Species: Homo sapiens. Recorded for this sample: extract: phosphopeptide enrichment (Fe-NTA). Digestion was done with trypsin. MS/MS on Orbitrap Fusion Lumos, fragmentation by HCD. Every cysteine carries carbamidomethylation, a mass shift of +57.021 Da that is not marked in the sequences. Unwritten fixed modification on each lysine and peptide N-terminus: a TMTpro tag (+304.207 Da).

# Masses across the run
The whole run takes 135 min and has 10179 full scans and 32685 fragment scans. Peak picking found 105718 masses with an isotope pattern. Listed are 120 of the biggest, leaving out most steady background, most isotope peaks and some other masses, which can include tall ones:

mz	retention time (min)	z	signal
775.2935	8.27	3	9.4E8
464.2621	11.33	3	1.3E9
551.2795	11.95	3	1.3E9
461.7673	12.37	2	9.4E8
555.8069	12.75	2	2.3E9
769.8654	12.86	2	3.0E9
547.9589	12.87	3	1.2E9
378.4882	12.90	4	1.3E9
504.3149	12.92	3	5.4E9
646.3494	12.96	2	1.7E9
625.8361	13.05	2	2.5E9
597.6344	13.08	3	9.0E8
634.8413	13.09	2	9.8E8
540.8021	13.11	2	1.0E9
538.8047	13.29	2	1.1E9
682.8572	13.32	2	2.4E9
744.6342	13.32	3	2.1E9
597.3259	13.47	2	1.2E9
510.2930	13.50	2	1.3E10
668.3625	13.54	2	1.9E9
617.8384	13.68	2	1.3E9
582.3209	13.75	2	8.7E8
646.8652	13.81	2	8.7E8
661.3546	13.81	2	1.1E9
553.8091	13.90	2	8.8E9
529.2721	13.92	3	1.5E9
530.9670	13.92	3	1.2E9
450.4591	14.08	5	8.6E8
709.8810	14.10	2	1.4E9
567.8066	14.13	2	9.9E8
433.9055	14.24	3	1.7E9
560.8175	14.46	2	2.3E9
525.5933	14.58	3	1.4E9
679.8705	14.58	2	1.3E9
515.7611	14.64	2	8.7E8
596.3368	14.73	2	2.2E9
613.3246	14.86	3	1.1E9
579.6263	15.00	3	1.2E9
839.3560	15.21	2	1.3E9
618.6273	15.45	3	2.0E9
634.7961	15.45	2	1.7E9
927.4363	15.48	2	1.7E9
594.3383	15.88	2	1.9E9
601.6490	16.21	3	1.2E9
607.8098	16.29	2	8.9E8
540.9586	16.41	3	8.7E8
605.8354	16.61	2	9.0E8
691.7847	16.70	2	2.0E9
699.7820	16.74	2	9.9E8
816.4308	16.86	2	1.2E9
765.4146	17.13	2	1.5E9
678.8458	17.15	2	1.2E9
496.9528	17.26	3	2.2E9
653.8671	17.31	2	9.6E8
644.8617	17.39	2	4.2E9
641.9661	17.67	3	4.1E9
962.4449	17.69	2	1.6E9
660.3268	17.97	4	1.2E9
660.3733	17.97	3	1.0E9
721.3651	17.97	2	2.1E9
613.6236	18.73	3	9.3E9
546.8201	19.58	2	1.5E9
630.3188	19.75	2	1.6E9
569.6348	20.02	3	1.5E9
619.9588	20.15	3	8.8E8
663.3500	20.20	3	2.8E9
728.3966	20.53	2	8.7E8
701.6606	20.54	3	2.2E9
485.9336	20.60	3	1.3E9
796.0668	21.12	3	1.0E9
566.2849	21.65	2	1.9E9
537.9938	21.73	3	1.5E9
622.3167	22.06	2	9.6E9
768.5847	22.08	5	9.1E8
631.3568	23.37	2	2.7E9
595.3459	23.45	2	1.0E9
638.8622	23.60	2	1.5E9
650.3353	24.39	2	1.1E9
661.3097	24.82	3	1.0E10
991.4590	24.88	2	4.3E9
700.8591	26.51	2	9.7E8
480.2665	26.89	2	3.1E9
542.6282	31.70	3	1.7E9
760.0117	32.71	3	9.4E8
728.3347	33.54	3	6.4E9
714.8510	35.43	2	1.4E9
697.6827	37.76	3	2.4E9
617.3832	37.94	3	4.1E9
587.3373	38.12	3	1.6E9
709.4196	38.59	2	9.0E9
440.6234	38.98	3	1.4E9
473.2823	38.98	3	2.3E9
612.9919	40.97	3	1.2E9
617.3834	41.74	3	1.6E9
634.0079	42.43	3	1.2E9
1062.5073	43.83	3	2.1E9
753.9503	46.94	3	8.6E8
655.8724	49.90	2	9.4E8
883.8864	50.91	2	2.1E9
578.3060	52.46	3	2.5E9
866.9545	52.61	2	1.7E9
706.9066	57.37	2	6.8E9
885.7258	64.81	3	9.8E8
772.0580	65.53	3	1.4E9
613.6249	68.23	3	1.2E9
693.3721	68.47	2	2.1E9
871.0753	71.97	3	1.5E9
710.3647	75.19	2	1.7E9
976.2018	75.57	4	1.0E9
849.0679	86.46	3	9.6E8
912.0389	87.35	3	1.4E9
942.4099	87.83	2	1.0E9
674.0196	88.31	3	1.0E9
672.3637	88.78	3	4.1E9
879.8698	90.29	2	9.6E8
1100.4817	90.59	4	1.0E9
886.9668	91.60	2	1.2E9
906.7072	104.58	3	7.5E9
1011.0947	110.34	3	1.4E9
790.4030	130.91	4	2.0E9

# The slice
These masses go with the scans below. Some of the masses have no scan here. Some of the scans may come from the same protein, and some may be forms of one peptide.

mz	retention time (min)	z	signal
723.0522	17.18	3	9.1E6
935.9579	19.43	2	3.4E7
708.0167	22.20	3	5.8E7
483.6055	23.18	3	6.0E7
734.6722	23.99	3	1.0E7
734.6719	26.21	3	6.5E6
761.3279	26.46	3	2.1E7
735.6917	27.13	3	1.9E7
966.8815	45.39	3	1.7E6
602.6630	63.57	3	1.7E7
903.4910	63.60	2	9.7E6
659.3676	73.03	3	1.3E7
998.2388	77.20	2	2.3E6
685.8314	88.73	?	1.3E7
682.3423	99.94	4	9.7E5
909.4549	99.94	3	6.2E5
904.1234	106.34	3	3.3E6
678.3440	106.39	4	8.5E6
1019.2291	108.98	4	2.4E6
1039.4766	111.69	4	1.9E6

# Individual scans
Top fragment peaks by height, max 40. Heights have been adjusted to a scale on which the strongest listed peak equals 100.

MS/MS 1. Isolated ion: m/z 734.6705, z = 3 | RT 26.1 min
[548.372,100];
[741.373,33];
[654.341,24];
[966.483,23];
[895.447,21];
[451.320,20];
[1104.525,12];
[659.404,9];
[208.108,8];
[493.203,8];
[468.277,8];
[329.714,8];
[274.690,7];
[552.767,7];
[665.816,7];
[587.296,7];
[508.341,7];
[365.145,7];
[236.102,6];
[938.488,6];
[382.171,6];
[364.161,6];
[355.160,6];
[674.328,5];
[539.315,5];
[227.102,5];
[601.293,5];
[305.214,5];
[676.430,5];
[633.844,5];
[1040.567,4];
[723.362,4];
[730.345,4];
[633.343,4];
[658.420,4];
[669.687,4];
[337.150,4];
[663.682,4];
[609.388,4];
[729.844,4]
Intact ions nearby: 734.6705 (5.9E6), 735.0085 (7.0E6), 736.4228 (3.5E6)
Best hit: YADSPGAS[+79.9663]S[+79.9663]PEQPK
Probability correct: 99%
Competing matches: -
Protein: ETS-related transcription factor Elf-1 (ELF1, P32519)
Ion assignments: 227.102 = PE internal | 274.690 = y2(2+) | 305.214 = intact tag | 337.150 = PEQ-18 internal | 355.160 = PEQ internal | 451.320 = y1 | 468.277 = b1 | 539.315 = b2 | 548.372 = y2 | 654.341 = b3 | 658.420 = y3-18 | 659.404 = y3-17 | 676.430 = y3 | 723.362 = b4-18 | 741.373 = b4 | 895.447 = b6 | 938.488 = a7 | 966.483 = b7

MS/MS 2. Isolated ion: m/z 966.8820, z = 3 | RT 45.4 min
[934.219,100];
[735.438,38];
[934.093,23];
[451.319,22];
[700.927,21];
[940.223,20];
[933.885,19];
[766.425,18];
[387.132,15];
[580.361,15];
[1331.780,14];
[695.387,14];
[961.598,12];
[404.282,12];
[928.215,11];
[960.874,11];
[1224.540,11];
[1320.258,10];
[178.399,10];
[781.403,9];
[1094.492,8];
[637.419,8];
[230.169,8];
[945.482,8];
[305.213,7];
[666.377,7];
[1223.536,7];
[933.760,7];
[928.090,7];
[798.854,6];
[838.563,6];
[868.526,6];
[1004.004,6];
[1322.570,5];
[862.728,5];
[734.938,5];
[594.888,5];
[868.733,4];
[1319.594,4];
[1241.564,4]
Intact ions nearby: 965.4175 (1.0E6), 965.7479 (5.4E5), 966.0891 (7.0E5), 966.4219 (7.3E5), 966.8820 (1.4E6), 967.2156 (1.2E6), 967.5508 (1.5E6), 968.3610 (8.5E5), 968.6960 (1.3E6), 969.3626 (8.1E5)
Best hit: TKPPRPDS[+79.9663]PATTPNISVK
Probability correct: 90%
Competing matches: -
Protein: ETS-related transcription factor Elf-1 (ELF1, P32519)
Ion assignments: 305.213 = intact tag | 451.319 = y1 | 594.888 = b5(2+) | 637.419 = y3 | 700.927 = b7(2+) | 735.438 = b8-98(2+) | 838.563 = b2 | 934.219 = p-98(3+) | 960.874 = p-18(3+) | 961.598 = y6 | 1331.780 = y10

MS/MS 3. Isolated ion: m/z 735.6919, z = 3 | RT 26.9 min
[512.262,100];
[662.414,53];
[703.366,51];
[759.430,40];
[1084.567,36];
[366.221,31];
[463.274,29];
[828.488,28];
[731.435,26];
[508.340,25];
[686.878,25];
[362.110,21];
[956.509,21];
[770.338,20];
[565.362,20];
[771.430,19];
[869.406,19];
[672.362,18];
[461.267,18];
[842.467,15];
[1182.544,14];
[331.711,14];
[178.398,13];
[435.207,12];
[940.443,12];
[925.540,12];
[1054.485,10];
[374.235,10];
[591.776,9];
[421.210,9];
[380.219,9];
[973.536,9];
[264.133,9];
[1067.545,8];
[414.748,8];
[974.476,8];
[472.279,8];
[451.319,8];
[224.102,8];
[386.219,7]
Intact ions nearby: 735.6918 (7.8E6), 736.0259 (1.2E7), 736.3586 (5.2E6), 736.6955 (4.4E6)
Best hit: S[+79.9663]SPNVANQPPS[+79.9663]PGGK
Probability correct: 60%
Competing matches: SS[+79.9663]PNVANQPPS[+79.9663]PGGK [40%]
Same sequence; the site is what is uncertain.
Protein: Afadin (AFDN, P55196)
Ion assignments, taking the likeliest candidate: 331.711 = y4(2+) | 362.110 = PPS[+79.9663] internal | 366.221 = y5-98(2+) | 414.748 = y6-98(2+) | 451.319 = y1 | 461.267 = b2-98 | 463.274 = y7-98(2+) | 508.340 = y2 | 512.262 = y7(2+) | 565.362 = y3 | 662.414 = y4 | 672.362 = b4-98 | 731.435 = y5-98 | 770.338 = b4 | 771.430 = b5-98 | 828.488 = y6-98 | 842.467 = b6-98 | 869.406 = b5 | 925.540 = y7-98 | 940.443 = b6 | 956.509 = b7-98 | 1054.485 = b7 | 1084.567 = b8-98 | 1182.544 = b8

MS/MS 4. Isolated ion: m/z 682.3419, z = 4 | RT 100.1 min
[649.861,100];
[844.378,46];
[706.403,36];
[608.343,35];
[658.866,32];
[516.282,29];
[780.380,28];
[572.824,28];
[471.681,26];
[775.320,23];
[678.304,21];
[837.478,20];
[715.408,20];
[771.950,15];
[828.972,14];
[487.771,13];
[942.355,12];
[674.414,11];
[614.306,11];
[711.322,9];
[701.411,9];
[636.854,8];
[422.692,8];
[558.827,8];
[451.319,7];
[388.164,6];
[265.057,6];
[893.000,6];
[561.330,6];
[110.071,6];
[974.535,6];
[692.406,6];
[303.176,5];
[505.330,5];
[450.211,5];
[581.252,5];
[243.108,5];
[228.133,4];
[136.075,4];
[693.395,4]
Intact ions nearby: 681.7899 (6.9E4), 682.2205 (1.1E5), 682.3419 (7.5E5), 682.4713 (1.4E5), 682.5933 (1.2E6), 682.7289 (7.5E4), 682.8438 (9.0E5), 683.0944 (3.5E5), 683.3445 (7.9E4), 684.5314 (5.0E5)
Best hit: QGAIYHGLATLLNQPS[+79.9663]PMM[+15.9949]QR
Probability correct: 90%
Competing matches: QGAIYHGLATLLNQPS[+79.9663]PM[+15.9949]MQR [5%]
Same sequence; the site is what is uncertain.
Protein: Afadin (AFDN, P55196)
Ion assignments, taking the likeliest candidate: 110.071 = imm. H | 136.075 = imm. Y | 228.133 = LN internal | 243.108 = NQ internal | 265.057 = PS[+79.9663] internal | 303.176 = y2 | 422.692 = y7-98(2+) | 450.211 = y3 | 471.681 = y7(2+) | 487.771 = b6(2+) | 516.282 = b7(2+) | 561.330 = b3 | 572.824 = b8(2+) | 581.252 = y4 | 608.343 = b9(2+) | 614.306 = y5-64 | 649.861 = b10-18(2+) | 658.866 = b10(2+) | 674.414 = b4 | 678.304 = y5 | 706.403 = b11-18(2+) | 715.408 = b11(2+) | 771.950 = b12(2+) | 828.972 = b13(2+) | 837.478 = b5 | 844.378 = y7-98 | 893.000 = b14(2+) | 942.355 = y7 | 974.535 = b6

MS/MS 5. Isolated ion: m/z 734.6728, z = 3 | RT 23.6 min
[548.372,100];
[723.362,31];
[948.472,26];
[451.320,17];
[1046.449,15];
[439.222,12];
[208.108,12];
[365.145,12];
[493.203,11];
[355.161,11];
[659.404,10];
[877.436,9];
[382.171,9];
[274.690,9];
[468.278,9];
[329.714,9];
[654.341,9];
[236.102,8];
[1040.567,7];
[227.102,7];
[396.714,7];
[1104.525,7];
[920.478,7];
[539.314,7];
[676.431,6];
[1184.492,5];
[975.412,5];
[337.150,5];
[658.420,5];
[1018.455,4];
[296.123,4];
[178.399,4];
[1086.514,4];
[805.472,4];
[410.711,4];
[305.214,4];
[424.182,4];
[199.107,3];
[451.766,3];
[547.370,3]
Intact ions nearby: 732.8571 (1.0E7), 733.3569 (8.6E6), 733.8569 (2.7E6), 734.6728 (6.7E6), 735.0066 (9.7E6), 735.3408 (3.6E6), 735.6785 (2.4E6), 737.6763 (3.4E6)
The same precursor as scan 1, but 3 min earlier. A modification may sit on another residue here, which would move the fragments between the two sites. The peaks in common include scan 1's b1, b2, b3, y1, y2, y2(2+) and y3.
Best hit: YADS[+79.9663]PGASS[+79.9663]PEQPK
Probability correct: 90%
Competing matches: YADS[+79.9663]PGAS[+79.9663]SPEQPK [10%]
Same sequence; the site is what is uncertain.
Protein: ETS-related transcription factor Elf-1 (ELF1, P32519)
Ion assignments, taking the likeliest candidate: 199.107 = PE-28 internal | 227.102 = PE internal | 274.690 = y2(2+) | 305.214 = intact tag | 337.150 = PEQ-18 internal | 355.161 = PEQ internal | 451.320 = y1 | 451.766 = y5(2+) | 468.278 = b1 | 539.314 = b2 | 548.372 = y2 | 654.341 = b3 | 658.420 = y3-18 | 659.404 = y3-17 | 676.431 = y3 | 723.362 = b4-98 | 805.472 = y4 | 877.436 = b6-98 | 948.472 = b7-98 | 975.412 = b6 | 1018.455 = a7 | 1046.449 = b7

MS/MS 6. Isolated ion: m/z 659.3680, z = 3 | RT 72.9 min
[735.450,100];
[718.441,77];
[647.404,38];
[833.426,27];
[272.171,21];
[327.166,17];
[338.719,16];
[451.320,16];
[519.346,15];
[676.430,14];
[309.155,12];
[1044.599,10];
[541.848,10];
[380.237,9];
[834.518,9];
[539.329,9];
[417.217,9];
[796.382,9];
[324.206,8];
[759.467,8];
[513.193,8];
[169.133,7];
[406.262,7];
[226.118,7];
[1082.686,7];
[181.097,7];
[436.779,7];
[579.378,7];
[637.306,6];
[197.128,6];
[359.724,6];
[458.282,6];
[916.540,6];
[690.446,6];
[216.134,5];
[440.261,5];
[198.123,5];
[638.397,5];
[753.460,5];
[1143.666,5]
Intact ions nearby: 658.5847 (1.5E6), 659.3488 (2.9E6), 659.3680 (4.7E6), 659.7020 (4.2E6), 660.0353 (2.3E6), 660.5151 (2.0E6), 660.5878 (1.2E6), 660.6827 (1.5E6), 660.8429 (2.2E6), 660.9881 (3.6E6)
Best hit: TIQAPTQVPVVVS[+79.9663]PR
Probability correct: 99%
Competing matches: -
Protein: ETS-related transcription factor Elf-1 (ELF1, P32519)
Ion assignments: 169.133 = VP-28 internal | 197.128 = VP internal | 272.171 = y2 | 309.155 = PTQ-18 internal | 327.166 = PTQ internal | 406.262 = b1 | 417.217 = y7(2+) | 440.261 = y4-98 | 519.346 = b2 | 539.329 = y5-98 | 637.306 = y5 | 638.397 = y6-98 | 647.404 = b3 | 690.446 = a4 | 718.441 = b4 | 735.450 = y7-98 | 833.426 = y7 | 834.518 = y8-98 | 916.540 = b6 | 1044.599 = b7 | 1143.666 = b8

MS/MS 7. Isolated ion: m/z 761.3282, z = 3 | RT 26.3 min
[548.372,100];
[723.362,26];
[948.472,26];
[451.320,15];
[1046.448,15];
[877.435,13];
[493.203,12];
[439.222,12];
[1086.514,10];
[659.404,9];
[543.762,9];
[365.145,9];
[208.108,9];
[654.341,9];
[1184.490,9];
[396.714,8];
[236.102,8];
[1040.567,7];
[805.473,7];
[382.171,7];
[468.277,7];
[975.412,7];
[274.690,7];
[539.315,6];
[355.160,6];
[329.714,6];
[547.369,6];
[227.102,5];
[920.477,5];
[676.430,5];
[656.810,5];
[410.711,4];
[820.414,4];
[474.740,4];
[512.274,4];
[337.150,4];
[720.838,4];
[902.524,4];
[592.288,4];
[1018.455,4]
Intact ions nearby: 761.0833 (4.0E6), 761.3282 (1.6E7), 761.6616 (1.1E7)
Against scan 5, this peptide measures about 79.97 Da heavier. Shared peaks include that scan's b3, b6, b7, y1, y2, y2(2+), y3 and y4.
Best hit: YADS[+79.9663]PGAS[+79.9663]S[+79.9663]PEQPK
Probability correct: 98%
Competing matches: -
Protein: ETS-related transcription factor Elf-1 (ELF1, P32519)
Ion assignments: 227.102 = PE internal | 274.690 = y2(2+) | 337.150 = PEQ-18 internal | 355.160 = PEQ internal | 451.320 = y1 | 468.277 = b1 | 539.315 = b2 | 548.372 = y2 | 654.341 = b3 | 659.404 = y3-17 | 676.430 = y3 | 723.362 = b4-98 | 805.473 = y4 | 820.414 = b5-98 | 877.435 = b6-98 | 902.524 = y5 | 948.472 = b7-98 | 975.412 = b6 | 1018.455 = a7 | 1046.448 = b7

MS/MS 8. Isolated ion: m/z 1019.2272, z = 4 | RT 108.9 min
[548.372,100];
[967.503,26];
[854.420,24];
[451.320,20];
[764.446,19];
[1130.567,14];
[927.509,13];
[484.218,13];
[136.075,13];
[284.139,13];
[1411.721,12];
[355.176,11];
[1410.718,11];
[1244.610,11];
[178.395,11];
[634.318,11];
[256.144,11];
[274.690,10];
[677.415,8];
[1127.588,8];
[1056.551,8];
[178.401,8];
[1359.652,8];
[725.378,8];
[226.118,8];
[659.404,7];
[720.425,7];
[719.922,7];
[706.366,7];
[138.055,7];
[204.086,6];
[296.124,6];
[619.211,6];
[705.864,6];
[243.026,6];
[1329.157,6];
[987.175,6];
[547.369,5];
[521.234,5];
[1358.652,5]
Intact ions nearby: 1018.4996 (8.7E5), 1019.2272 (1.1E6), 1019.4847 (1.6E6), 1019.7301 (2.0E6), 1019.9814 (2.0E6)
Best hit: SEGFELYNNSTQNGS[+79.9663]PESPQLPWAEYSEPK
Probability correct: 40%
Competing matches: SEGFELYNNSTQNGSPES[+79.9663]PQLPWAEYSEPK [35%]; SEGFELYNNS[+79.9663]TQNGSPESPQLPWAEYSEPK [10%]
Same sequence; the site is what is uncertain.
Protein: Afadin (AFDN, P55196)
Ion assignments, taking the likeliest candidate: 136.075 = imm. Y | 226.118 = PQ internal | 256.144 = PW-28 internal | 274.690 = y2(2+) | 284.139 = PW internal | 355.176 = PWA internal | 451.320 = y1 | 484.218 = PWAE internal | 548.372 = y2 | 659.404 = y3-18 | 677.415 = y3 | 705.864 = y9(2+) | 706.366 = y9(2+) M+1 | 725.378 = b4 | 764.446 = y4 | 854.420 = b5 | 927.509 = y5 | 967.503 = b6 | 1056.551 = y6 | 1127.588 = y7 | 1130.567 = b7 | 1244.610 = b8 | 1358.652 = b9 | 1359.652 = b9 M+1 | 1410.718 = y9 | 1411.721 = y9 M+1

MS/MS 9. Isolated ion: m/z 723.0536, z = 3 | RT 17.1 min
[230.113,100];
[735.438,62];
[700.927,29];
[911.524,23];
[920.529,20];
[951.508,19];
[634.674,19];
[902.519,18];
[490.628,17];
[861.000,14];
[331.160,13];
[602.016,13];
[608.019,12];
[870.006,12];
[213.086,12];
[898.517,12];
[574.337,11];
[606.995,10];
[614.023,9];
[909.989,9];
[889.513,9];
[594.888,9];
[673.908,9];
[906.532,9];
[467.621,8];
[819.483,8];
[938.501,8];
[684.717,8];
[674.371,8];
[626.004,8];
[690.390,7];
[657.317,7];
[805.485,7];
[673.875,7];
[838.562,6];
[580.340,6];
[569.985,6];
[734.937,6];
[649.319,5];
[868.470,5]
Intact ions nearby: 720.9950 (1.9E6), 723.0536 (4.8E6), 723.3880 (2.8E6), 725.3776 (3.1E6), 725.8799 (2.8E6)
Relative to scan 2, this peptide measures about 731.49 Da lighter. Shared peaks include scan 2's b2, b5(2+) and b7(2+). Shifted by that mass: scan 2's y6 to 230.113 (y2 here).
Best hit: TKPPRPDS[+79.9663]PATTPN
Probability correct: 99%
Competing matches: -
Protein: ETS-related transcription factor Elf-1 (ELF1, P32519)
Ion assignments: 213.086 = y2-17 | 230.113 = y2 | 331.160 = y3 | 594.888 = b5(2+) | 690.390 = p-98(3+) | 700.927 = b7(2+) | 735.438 = b8-98(2+) | 819.483 = b10-98(2+) | 838.562 = b2 | 868.470 = b10(2+) | 870.006 = b11-98(2+) | 909.989 = b11-18(2+) | 920.529 = b12-98(2+)

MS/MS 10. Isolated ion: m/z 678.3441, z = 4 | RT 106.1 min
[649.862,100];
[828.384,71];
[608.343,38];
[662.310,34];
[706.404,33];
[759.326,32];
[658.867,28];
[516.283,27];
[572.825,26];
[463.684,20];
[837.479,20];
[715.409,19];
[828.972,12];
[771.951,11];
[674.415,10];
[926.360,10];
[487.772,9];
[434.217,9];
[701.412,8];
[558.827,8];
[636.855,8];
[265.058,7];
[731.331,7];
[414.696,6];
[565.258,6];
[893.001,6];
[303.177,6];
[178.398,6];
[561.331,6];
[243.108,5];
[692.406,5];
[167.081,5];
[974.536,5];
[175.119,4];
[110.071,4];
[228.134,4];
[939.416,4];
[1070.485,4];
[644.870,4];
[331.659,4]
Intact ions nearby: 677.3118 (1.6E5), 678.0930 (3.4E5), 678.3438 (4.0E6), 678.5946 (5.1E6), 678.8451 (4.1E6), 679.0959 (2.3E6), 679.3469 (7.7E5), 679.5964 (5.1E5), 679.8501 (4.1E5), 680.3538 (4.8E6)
Compared with scan 4, this peptide measures about 15.99 Da lighter. The peaks in common include that scan's b8(2+), b9(2+), b10(2+), b11(2+), b12(2+), b13(2+), b14(2+) and y2. Shifted by that mass, divided by the ion's charge: scan 4's y3 to 434.217, y4 to 565.258, y5 to 662.310, y7 to 926.360, y7(2+) to 463.684.
Best hit: QGAIYHGLATLLNQPS[+79.9663]PMMQR
Probability correct: 99%
Competing matches: -
Protein: Afadin (AFDN, P55196)
Ion assignments: 110.071 = imm. H | 175.119 = y1 | 228.134 = LN internal | 243.108 = NQ internal | 265.058 = PS[+79.9663] internal | 303.177 = y2 | 331.659 = y5(2+) | 414.696 = y7-98(2+) | 434.217 = y3 | 463.684 = y7(2+) | 487.772 = b6(2+) | 516.283 = b7(2+) | 561.331 = b3 | 565.258 = y4 | 572.825 = b8(2+) | 608.343 = b9(2+) | 649.862 = b10-18(2+) | 658.867 = b10(2+) | 662.310 = y5 | 674.415 = b4 | 706.404 = b11-18(2+) | 715.409 = b11(2+) | 731.331 = y6-98 | 771.951 = b12(2+) | 828.384 = y7-98 | 828.972 = b13(2+) | 837.479 = b5 | 893.001 = b14(2+) | 926.360 = y7 | 974.536 = b6 | 1070.485 = y9-98

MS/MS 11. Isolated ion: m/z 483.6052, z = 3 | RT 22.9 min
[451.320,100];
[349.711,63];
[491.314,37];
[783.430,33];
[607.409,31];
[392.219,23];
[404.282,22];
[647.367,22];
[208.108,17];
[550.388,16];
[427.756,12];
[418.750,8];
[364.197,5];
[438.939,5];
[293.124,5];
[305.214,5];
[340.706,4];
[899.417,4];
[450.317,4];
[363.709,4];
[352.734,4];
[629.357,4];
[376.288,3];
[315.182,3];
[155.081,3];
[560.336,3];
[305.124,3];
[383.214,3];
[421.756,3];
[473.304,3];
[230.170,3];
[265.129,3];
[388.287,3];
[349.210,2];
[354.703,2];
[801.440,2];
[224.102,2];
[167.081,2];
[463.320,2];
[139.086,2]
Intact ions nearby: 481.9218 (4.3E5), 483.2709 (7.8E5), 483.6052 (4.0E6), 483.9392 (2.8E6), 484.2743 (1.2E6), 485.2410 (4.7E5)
Best hit: VSSS[+79.9663]PGVK
Probability correct: 80%
Competing matches: VSS[+79.9663]SPGVK [20%]
Same sequence; the site is what is uncertain.
Protein: ETS-related transcription factor Elf-1 (ELF1, P32519)
Ion assignments, taking the likeliest candidate: 155.081 = PG internal | 305.214 = intact tag | 352.734 = y4(2+) | 376.288 = a1 | 404.282 = b1 | 451.320 = y1 | 463.320 = a2 | 473.304 = b2-18 | 491.314 = b2 | 550.388 = y2 | 560.336 = b3-18 | 607.409 = y3 | 647.367 = b4-98 | 801.440 = b6-98 | 899.417 = b6

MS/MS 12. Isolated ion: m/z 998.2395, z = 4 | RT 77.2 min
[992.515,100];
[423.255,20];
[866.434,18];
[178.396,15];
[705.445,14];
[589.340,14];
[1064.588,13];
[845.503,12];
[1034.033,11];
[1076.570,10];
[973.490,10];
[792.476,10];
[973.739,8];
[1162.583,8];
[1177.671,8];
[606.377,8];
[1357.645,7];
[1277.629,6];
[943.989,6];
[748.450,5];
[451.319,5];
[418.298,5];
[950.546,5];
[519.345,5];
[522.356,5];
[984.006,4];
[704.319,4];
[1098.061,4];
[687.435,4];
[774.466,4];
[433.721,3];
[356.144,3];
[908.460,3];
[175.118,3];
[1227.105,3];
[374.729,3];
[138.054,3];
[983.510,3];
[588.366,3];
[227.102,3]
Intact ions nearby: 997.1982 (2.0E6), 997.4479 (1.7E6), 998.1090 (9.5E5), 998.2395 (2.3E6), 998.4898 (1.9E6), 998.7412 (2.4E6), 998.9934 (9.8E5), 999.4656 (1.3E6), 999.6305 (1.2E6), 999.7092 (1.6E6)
Best hit: ITSVSTGNLCTEEQT[+79.9663]PPPRPEAYPIPTQTYTR isolated at M+1
Probability correct: 99%
Competing matches: -
Protein: Afadin (AFDN, P55196)
Ion assignments: 175.118 = y1 | 227.102 = PE internal | 418.298 = b1 | 433.721 = y7(2+) | 519.345 = b2 | 588.366 = b3-18 | 606.377 = b3 | 687.435 = b4-18 | 705.445 = b4 | 774.466 = b5-18 | 792.476 = b5 | 866.434 = y7 | 943.989 = y16(2+) | 950.546 = b7 | 973.490 = p-98(4+) | 973.739 = p-98(4+) M+1 | 983.510 = y17-18(2+) | 984.006 = y17-17(2+) | 992.515 = y17(2+) | 1034.033 = y18-98(2+) | 1064.588 = b8 | 1076.570 = y9 | 1098.061 = y19-98(2+) | 1162.583 = y20-98(2+) | 1177.671 = b9 | 1277.629 = y22-98(2+) | 1357.645 = y23-98(2+)

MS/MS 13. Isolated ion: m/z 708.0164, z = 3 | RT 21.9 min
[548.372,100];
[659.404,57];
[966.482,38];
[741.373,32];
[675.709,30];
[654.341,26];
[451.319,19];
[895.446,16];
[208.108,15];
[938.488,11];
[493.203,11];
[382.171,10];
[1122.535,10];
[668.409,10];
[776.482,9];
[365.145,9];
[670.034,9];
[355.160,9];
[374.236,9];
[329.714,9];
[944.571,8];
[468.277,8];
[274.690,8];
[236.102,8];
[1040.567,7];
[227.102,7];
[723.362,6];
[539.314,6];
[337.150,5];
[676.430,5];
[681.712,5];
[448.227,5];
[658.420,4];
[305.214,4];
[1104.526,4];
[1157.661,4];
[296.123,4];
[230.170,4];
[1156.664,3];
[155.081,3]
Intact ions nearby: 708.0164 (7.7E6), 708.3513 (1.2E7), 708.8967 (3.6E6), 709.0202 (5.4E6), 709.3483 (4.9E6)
Against scan 1, this peptide measures about 79.96 Da lighter. Recurring here: that scan's b3, b4, b6, b7, y1, y2, y2(2+) and y3.
Best hit: YADSPGASS[+79.9663]PEQPK
Probability correct: 90%
Competing matches: YADSPGAS[+79.9663]SPEQPK [5%]
Same sequence; the site is what is uncertain.
Protein: ETS-related transcription factor Elf-1 (ELF1, P32519)
Ion assignments, taking the likeliest candidate: 155.081 = PG internal | 227.102 = PE internal | 274.690 = y2(2+) | 305.214 = intact tag | 337.150 = PEQ-18 internal | 355.160 = PEQ internal | 451.319 = y1 | 468.277 = b1 | 539.314 = b2 | 548.372 = y2 | 654.341 = b3 | 658.420 = y3-18 | 659.404 = y3-17 | 676.430 = y3 | 723.362 = b4-18 | 741.373 = b4 | 895.446 = b6 | 938.488 = a7 | 966.482 = b7 | 1122.535 = b9-98

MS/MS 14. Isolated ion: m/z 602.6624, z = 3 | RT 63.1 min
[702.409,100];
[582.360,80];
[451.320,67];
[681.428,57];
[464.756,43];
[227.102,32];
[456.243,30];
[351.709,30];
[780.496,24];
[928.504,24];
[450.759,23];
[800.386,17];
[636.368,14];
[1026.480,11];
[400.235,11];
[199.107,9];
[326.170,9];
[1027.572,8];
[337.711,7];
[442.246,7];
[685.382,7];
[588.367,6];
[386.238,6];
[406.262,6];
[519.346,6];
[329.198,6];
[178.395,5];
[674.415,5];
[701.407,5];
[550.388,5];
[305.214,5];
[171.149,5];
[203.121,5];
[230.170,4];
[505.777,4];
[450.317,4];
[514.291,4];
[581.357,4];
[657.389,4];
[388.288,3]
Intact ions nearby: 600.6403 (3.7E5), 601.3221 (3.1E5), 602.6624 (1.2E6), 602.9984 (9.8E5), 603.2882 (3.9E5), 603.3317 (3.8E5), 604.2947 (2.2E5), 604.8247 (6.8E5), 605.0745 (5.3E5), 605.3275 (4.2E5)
Best hit: TIS[+79.9663]NPEVVMK
Probability correct: 99%
Competing matches: -
Protein: Afadin (AFDN, P55196)
Ion assignments: 199.107 = PE-28 internal | 227.102 = PE internal | 305.214 = intact tag | 326.170 = PEV internal | 406.262 = b1 | 451.320 = y1 | 519.346 = b2 | 582.360 = y2 | 588.367 = b3-98 | 681.428 = y3 | 702.409 = b4-98 | 780.496 = y4 | 800.386 = b4 | 928.504 = b6-98 | 1026.480 = b6 | 1027.572 = b7-98

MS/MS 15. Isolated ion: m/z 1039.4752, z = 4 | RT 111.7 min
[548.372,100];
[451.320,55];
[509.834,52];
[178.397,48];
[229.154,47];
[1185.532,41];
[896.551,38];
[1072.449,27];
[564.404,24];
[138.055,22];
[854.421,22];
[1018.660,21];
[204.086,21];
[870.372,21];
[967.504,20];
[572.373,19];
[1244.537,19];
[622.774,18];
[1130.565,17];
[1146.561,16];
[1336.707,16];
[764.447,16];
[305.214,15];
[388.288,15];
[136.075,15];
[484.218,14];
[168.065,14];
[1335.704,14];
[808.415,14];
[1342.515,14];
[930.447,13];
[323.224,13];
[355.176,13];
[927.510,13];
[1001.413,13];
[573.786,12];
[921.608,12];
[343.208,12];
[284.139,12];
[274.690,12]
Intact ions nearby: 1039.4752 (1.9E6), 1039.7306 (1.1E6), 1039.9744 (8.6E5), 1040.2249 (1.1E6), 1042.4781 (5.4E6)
Best hit: SEGFELYNNSTQNGS[+79.9663]PES[+79.9663]PQLPWAEYSEPK isolated at M+1
Probability correct: 30%
Competing matches: SEGFELYNNS[+79.9663]TQNGS[+79.9663]PESPQLPWAEYSEPK isolated at M+1 [10%]; SEGFELYNNS[+79.9663]TQNGSPES[+79.9663]PQLPWAEYSEPK isolated at M+1 [10%]
Same sequence; the site is what is uncertain.
Protein: Afadin (AFDN, P55196), if the peptide is right
Ion assignments, taking the likeliest candidate: 136.075 = imm. Y | 274.690 = y2(2+) | 305.214 = intact tag | 355.176 = PWA internal | 451.320 = y1 | 484.218 = PWAE internal | 548.372 = y2 | 764.447 = y4 | 854.421 = b5 | 927.510 = y5 | 967.504 = b6 | 1130.565 = b7

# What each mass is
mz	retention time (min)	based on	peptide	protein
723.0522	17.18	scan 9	TKPPRPDS[+79.9663]PATTPN	ELF1
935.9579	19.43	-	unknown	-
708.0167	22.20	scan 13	YADSPGASS[+79.9663]PEQPK (site uncertain)	ELF1
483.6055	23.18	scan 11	VSSS[+79.9663]PGVK (site uncertain)	ELF1
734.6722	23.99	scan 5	YADS[+79.9663]PGASS[+79.9663]PEQPK (site uncertain)	ELF1
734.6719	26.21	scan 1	YADSPGAS[+79.9663]S[+79.9663]PEQPK	ELF1
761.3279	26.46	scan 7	YADS[+79.9663]PGAS[+79.9663]S[+79.9663]PEQPK	ELF1
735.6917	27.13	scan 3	S[+79.9663]SPNVANQPPS[+79.9663]PGGK (site uncertain)	AFDN
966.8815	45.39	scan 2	TKPPRPDS[+79.9663]PATTPNISVK	ELF1
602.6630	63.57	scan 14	TIS[+79.9663]NPEVVMK	AFDN
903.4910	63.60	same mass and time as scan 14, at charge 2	TIS[+79.9663]NPEVVMK	AFDN
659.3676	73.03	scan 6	TIQAPTQVPVVVS[+79.9663]PR	ELF1
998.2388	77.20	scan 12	ITSVSTGNLCTEEQT[+79.9663]PPPRPEAYPIPTQTYTR isolated at M+1	AFDN
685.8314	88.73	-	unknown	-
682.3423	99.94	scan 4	QGAIYHGLATLLNQPS[+79.9663]PMM[+15.9949]QR (site uncertain)	AFDN
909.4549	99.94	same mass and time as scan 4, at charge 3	QGAIYHGLATLLNQPS[+79.9663]PMM[+15.9949]QR (site uncertain)	AFDN
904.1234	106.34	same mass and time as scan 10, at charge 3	QGAIYHGLATLLNQPS[+79.9663]PMMQR	AFDN
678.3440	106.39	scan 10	QGAIYHGLATLLNQPS[+79.9663]PMMQR	AFDN
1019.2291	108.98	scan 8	SEGFELYNNSTQNGS[+79.9663]PESPQLPWAEYSEPK (site uncertain)	AFDN
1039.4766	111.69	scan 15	SEGFELYNNSTQNGS[+79.9663]PES[+79.9663]PQLPWAEYSEPK isolated at M+1 (only a guess)	AFDN, if the peptide is right

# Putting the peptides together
- Scans 1, 2, 5, 6, 7, 9, 11 and 13: 5 peptides of ETS-related transcription factor Elf-1 (ELF1, P32519). These scans cover residues 160-173, 180-197, 331-338 and 420-434 of its 619 residues.
- Scans 3, 4, 8, 10, 12 and 14: 5 peptides of Afadin (AFDN, P55196). These scans cover residues 214-223, 1092-1112, 1126-1155, 1172-1186 and 1197-1228 of its 1824 residues. Scan 15 may belong here too.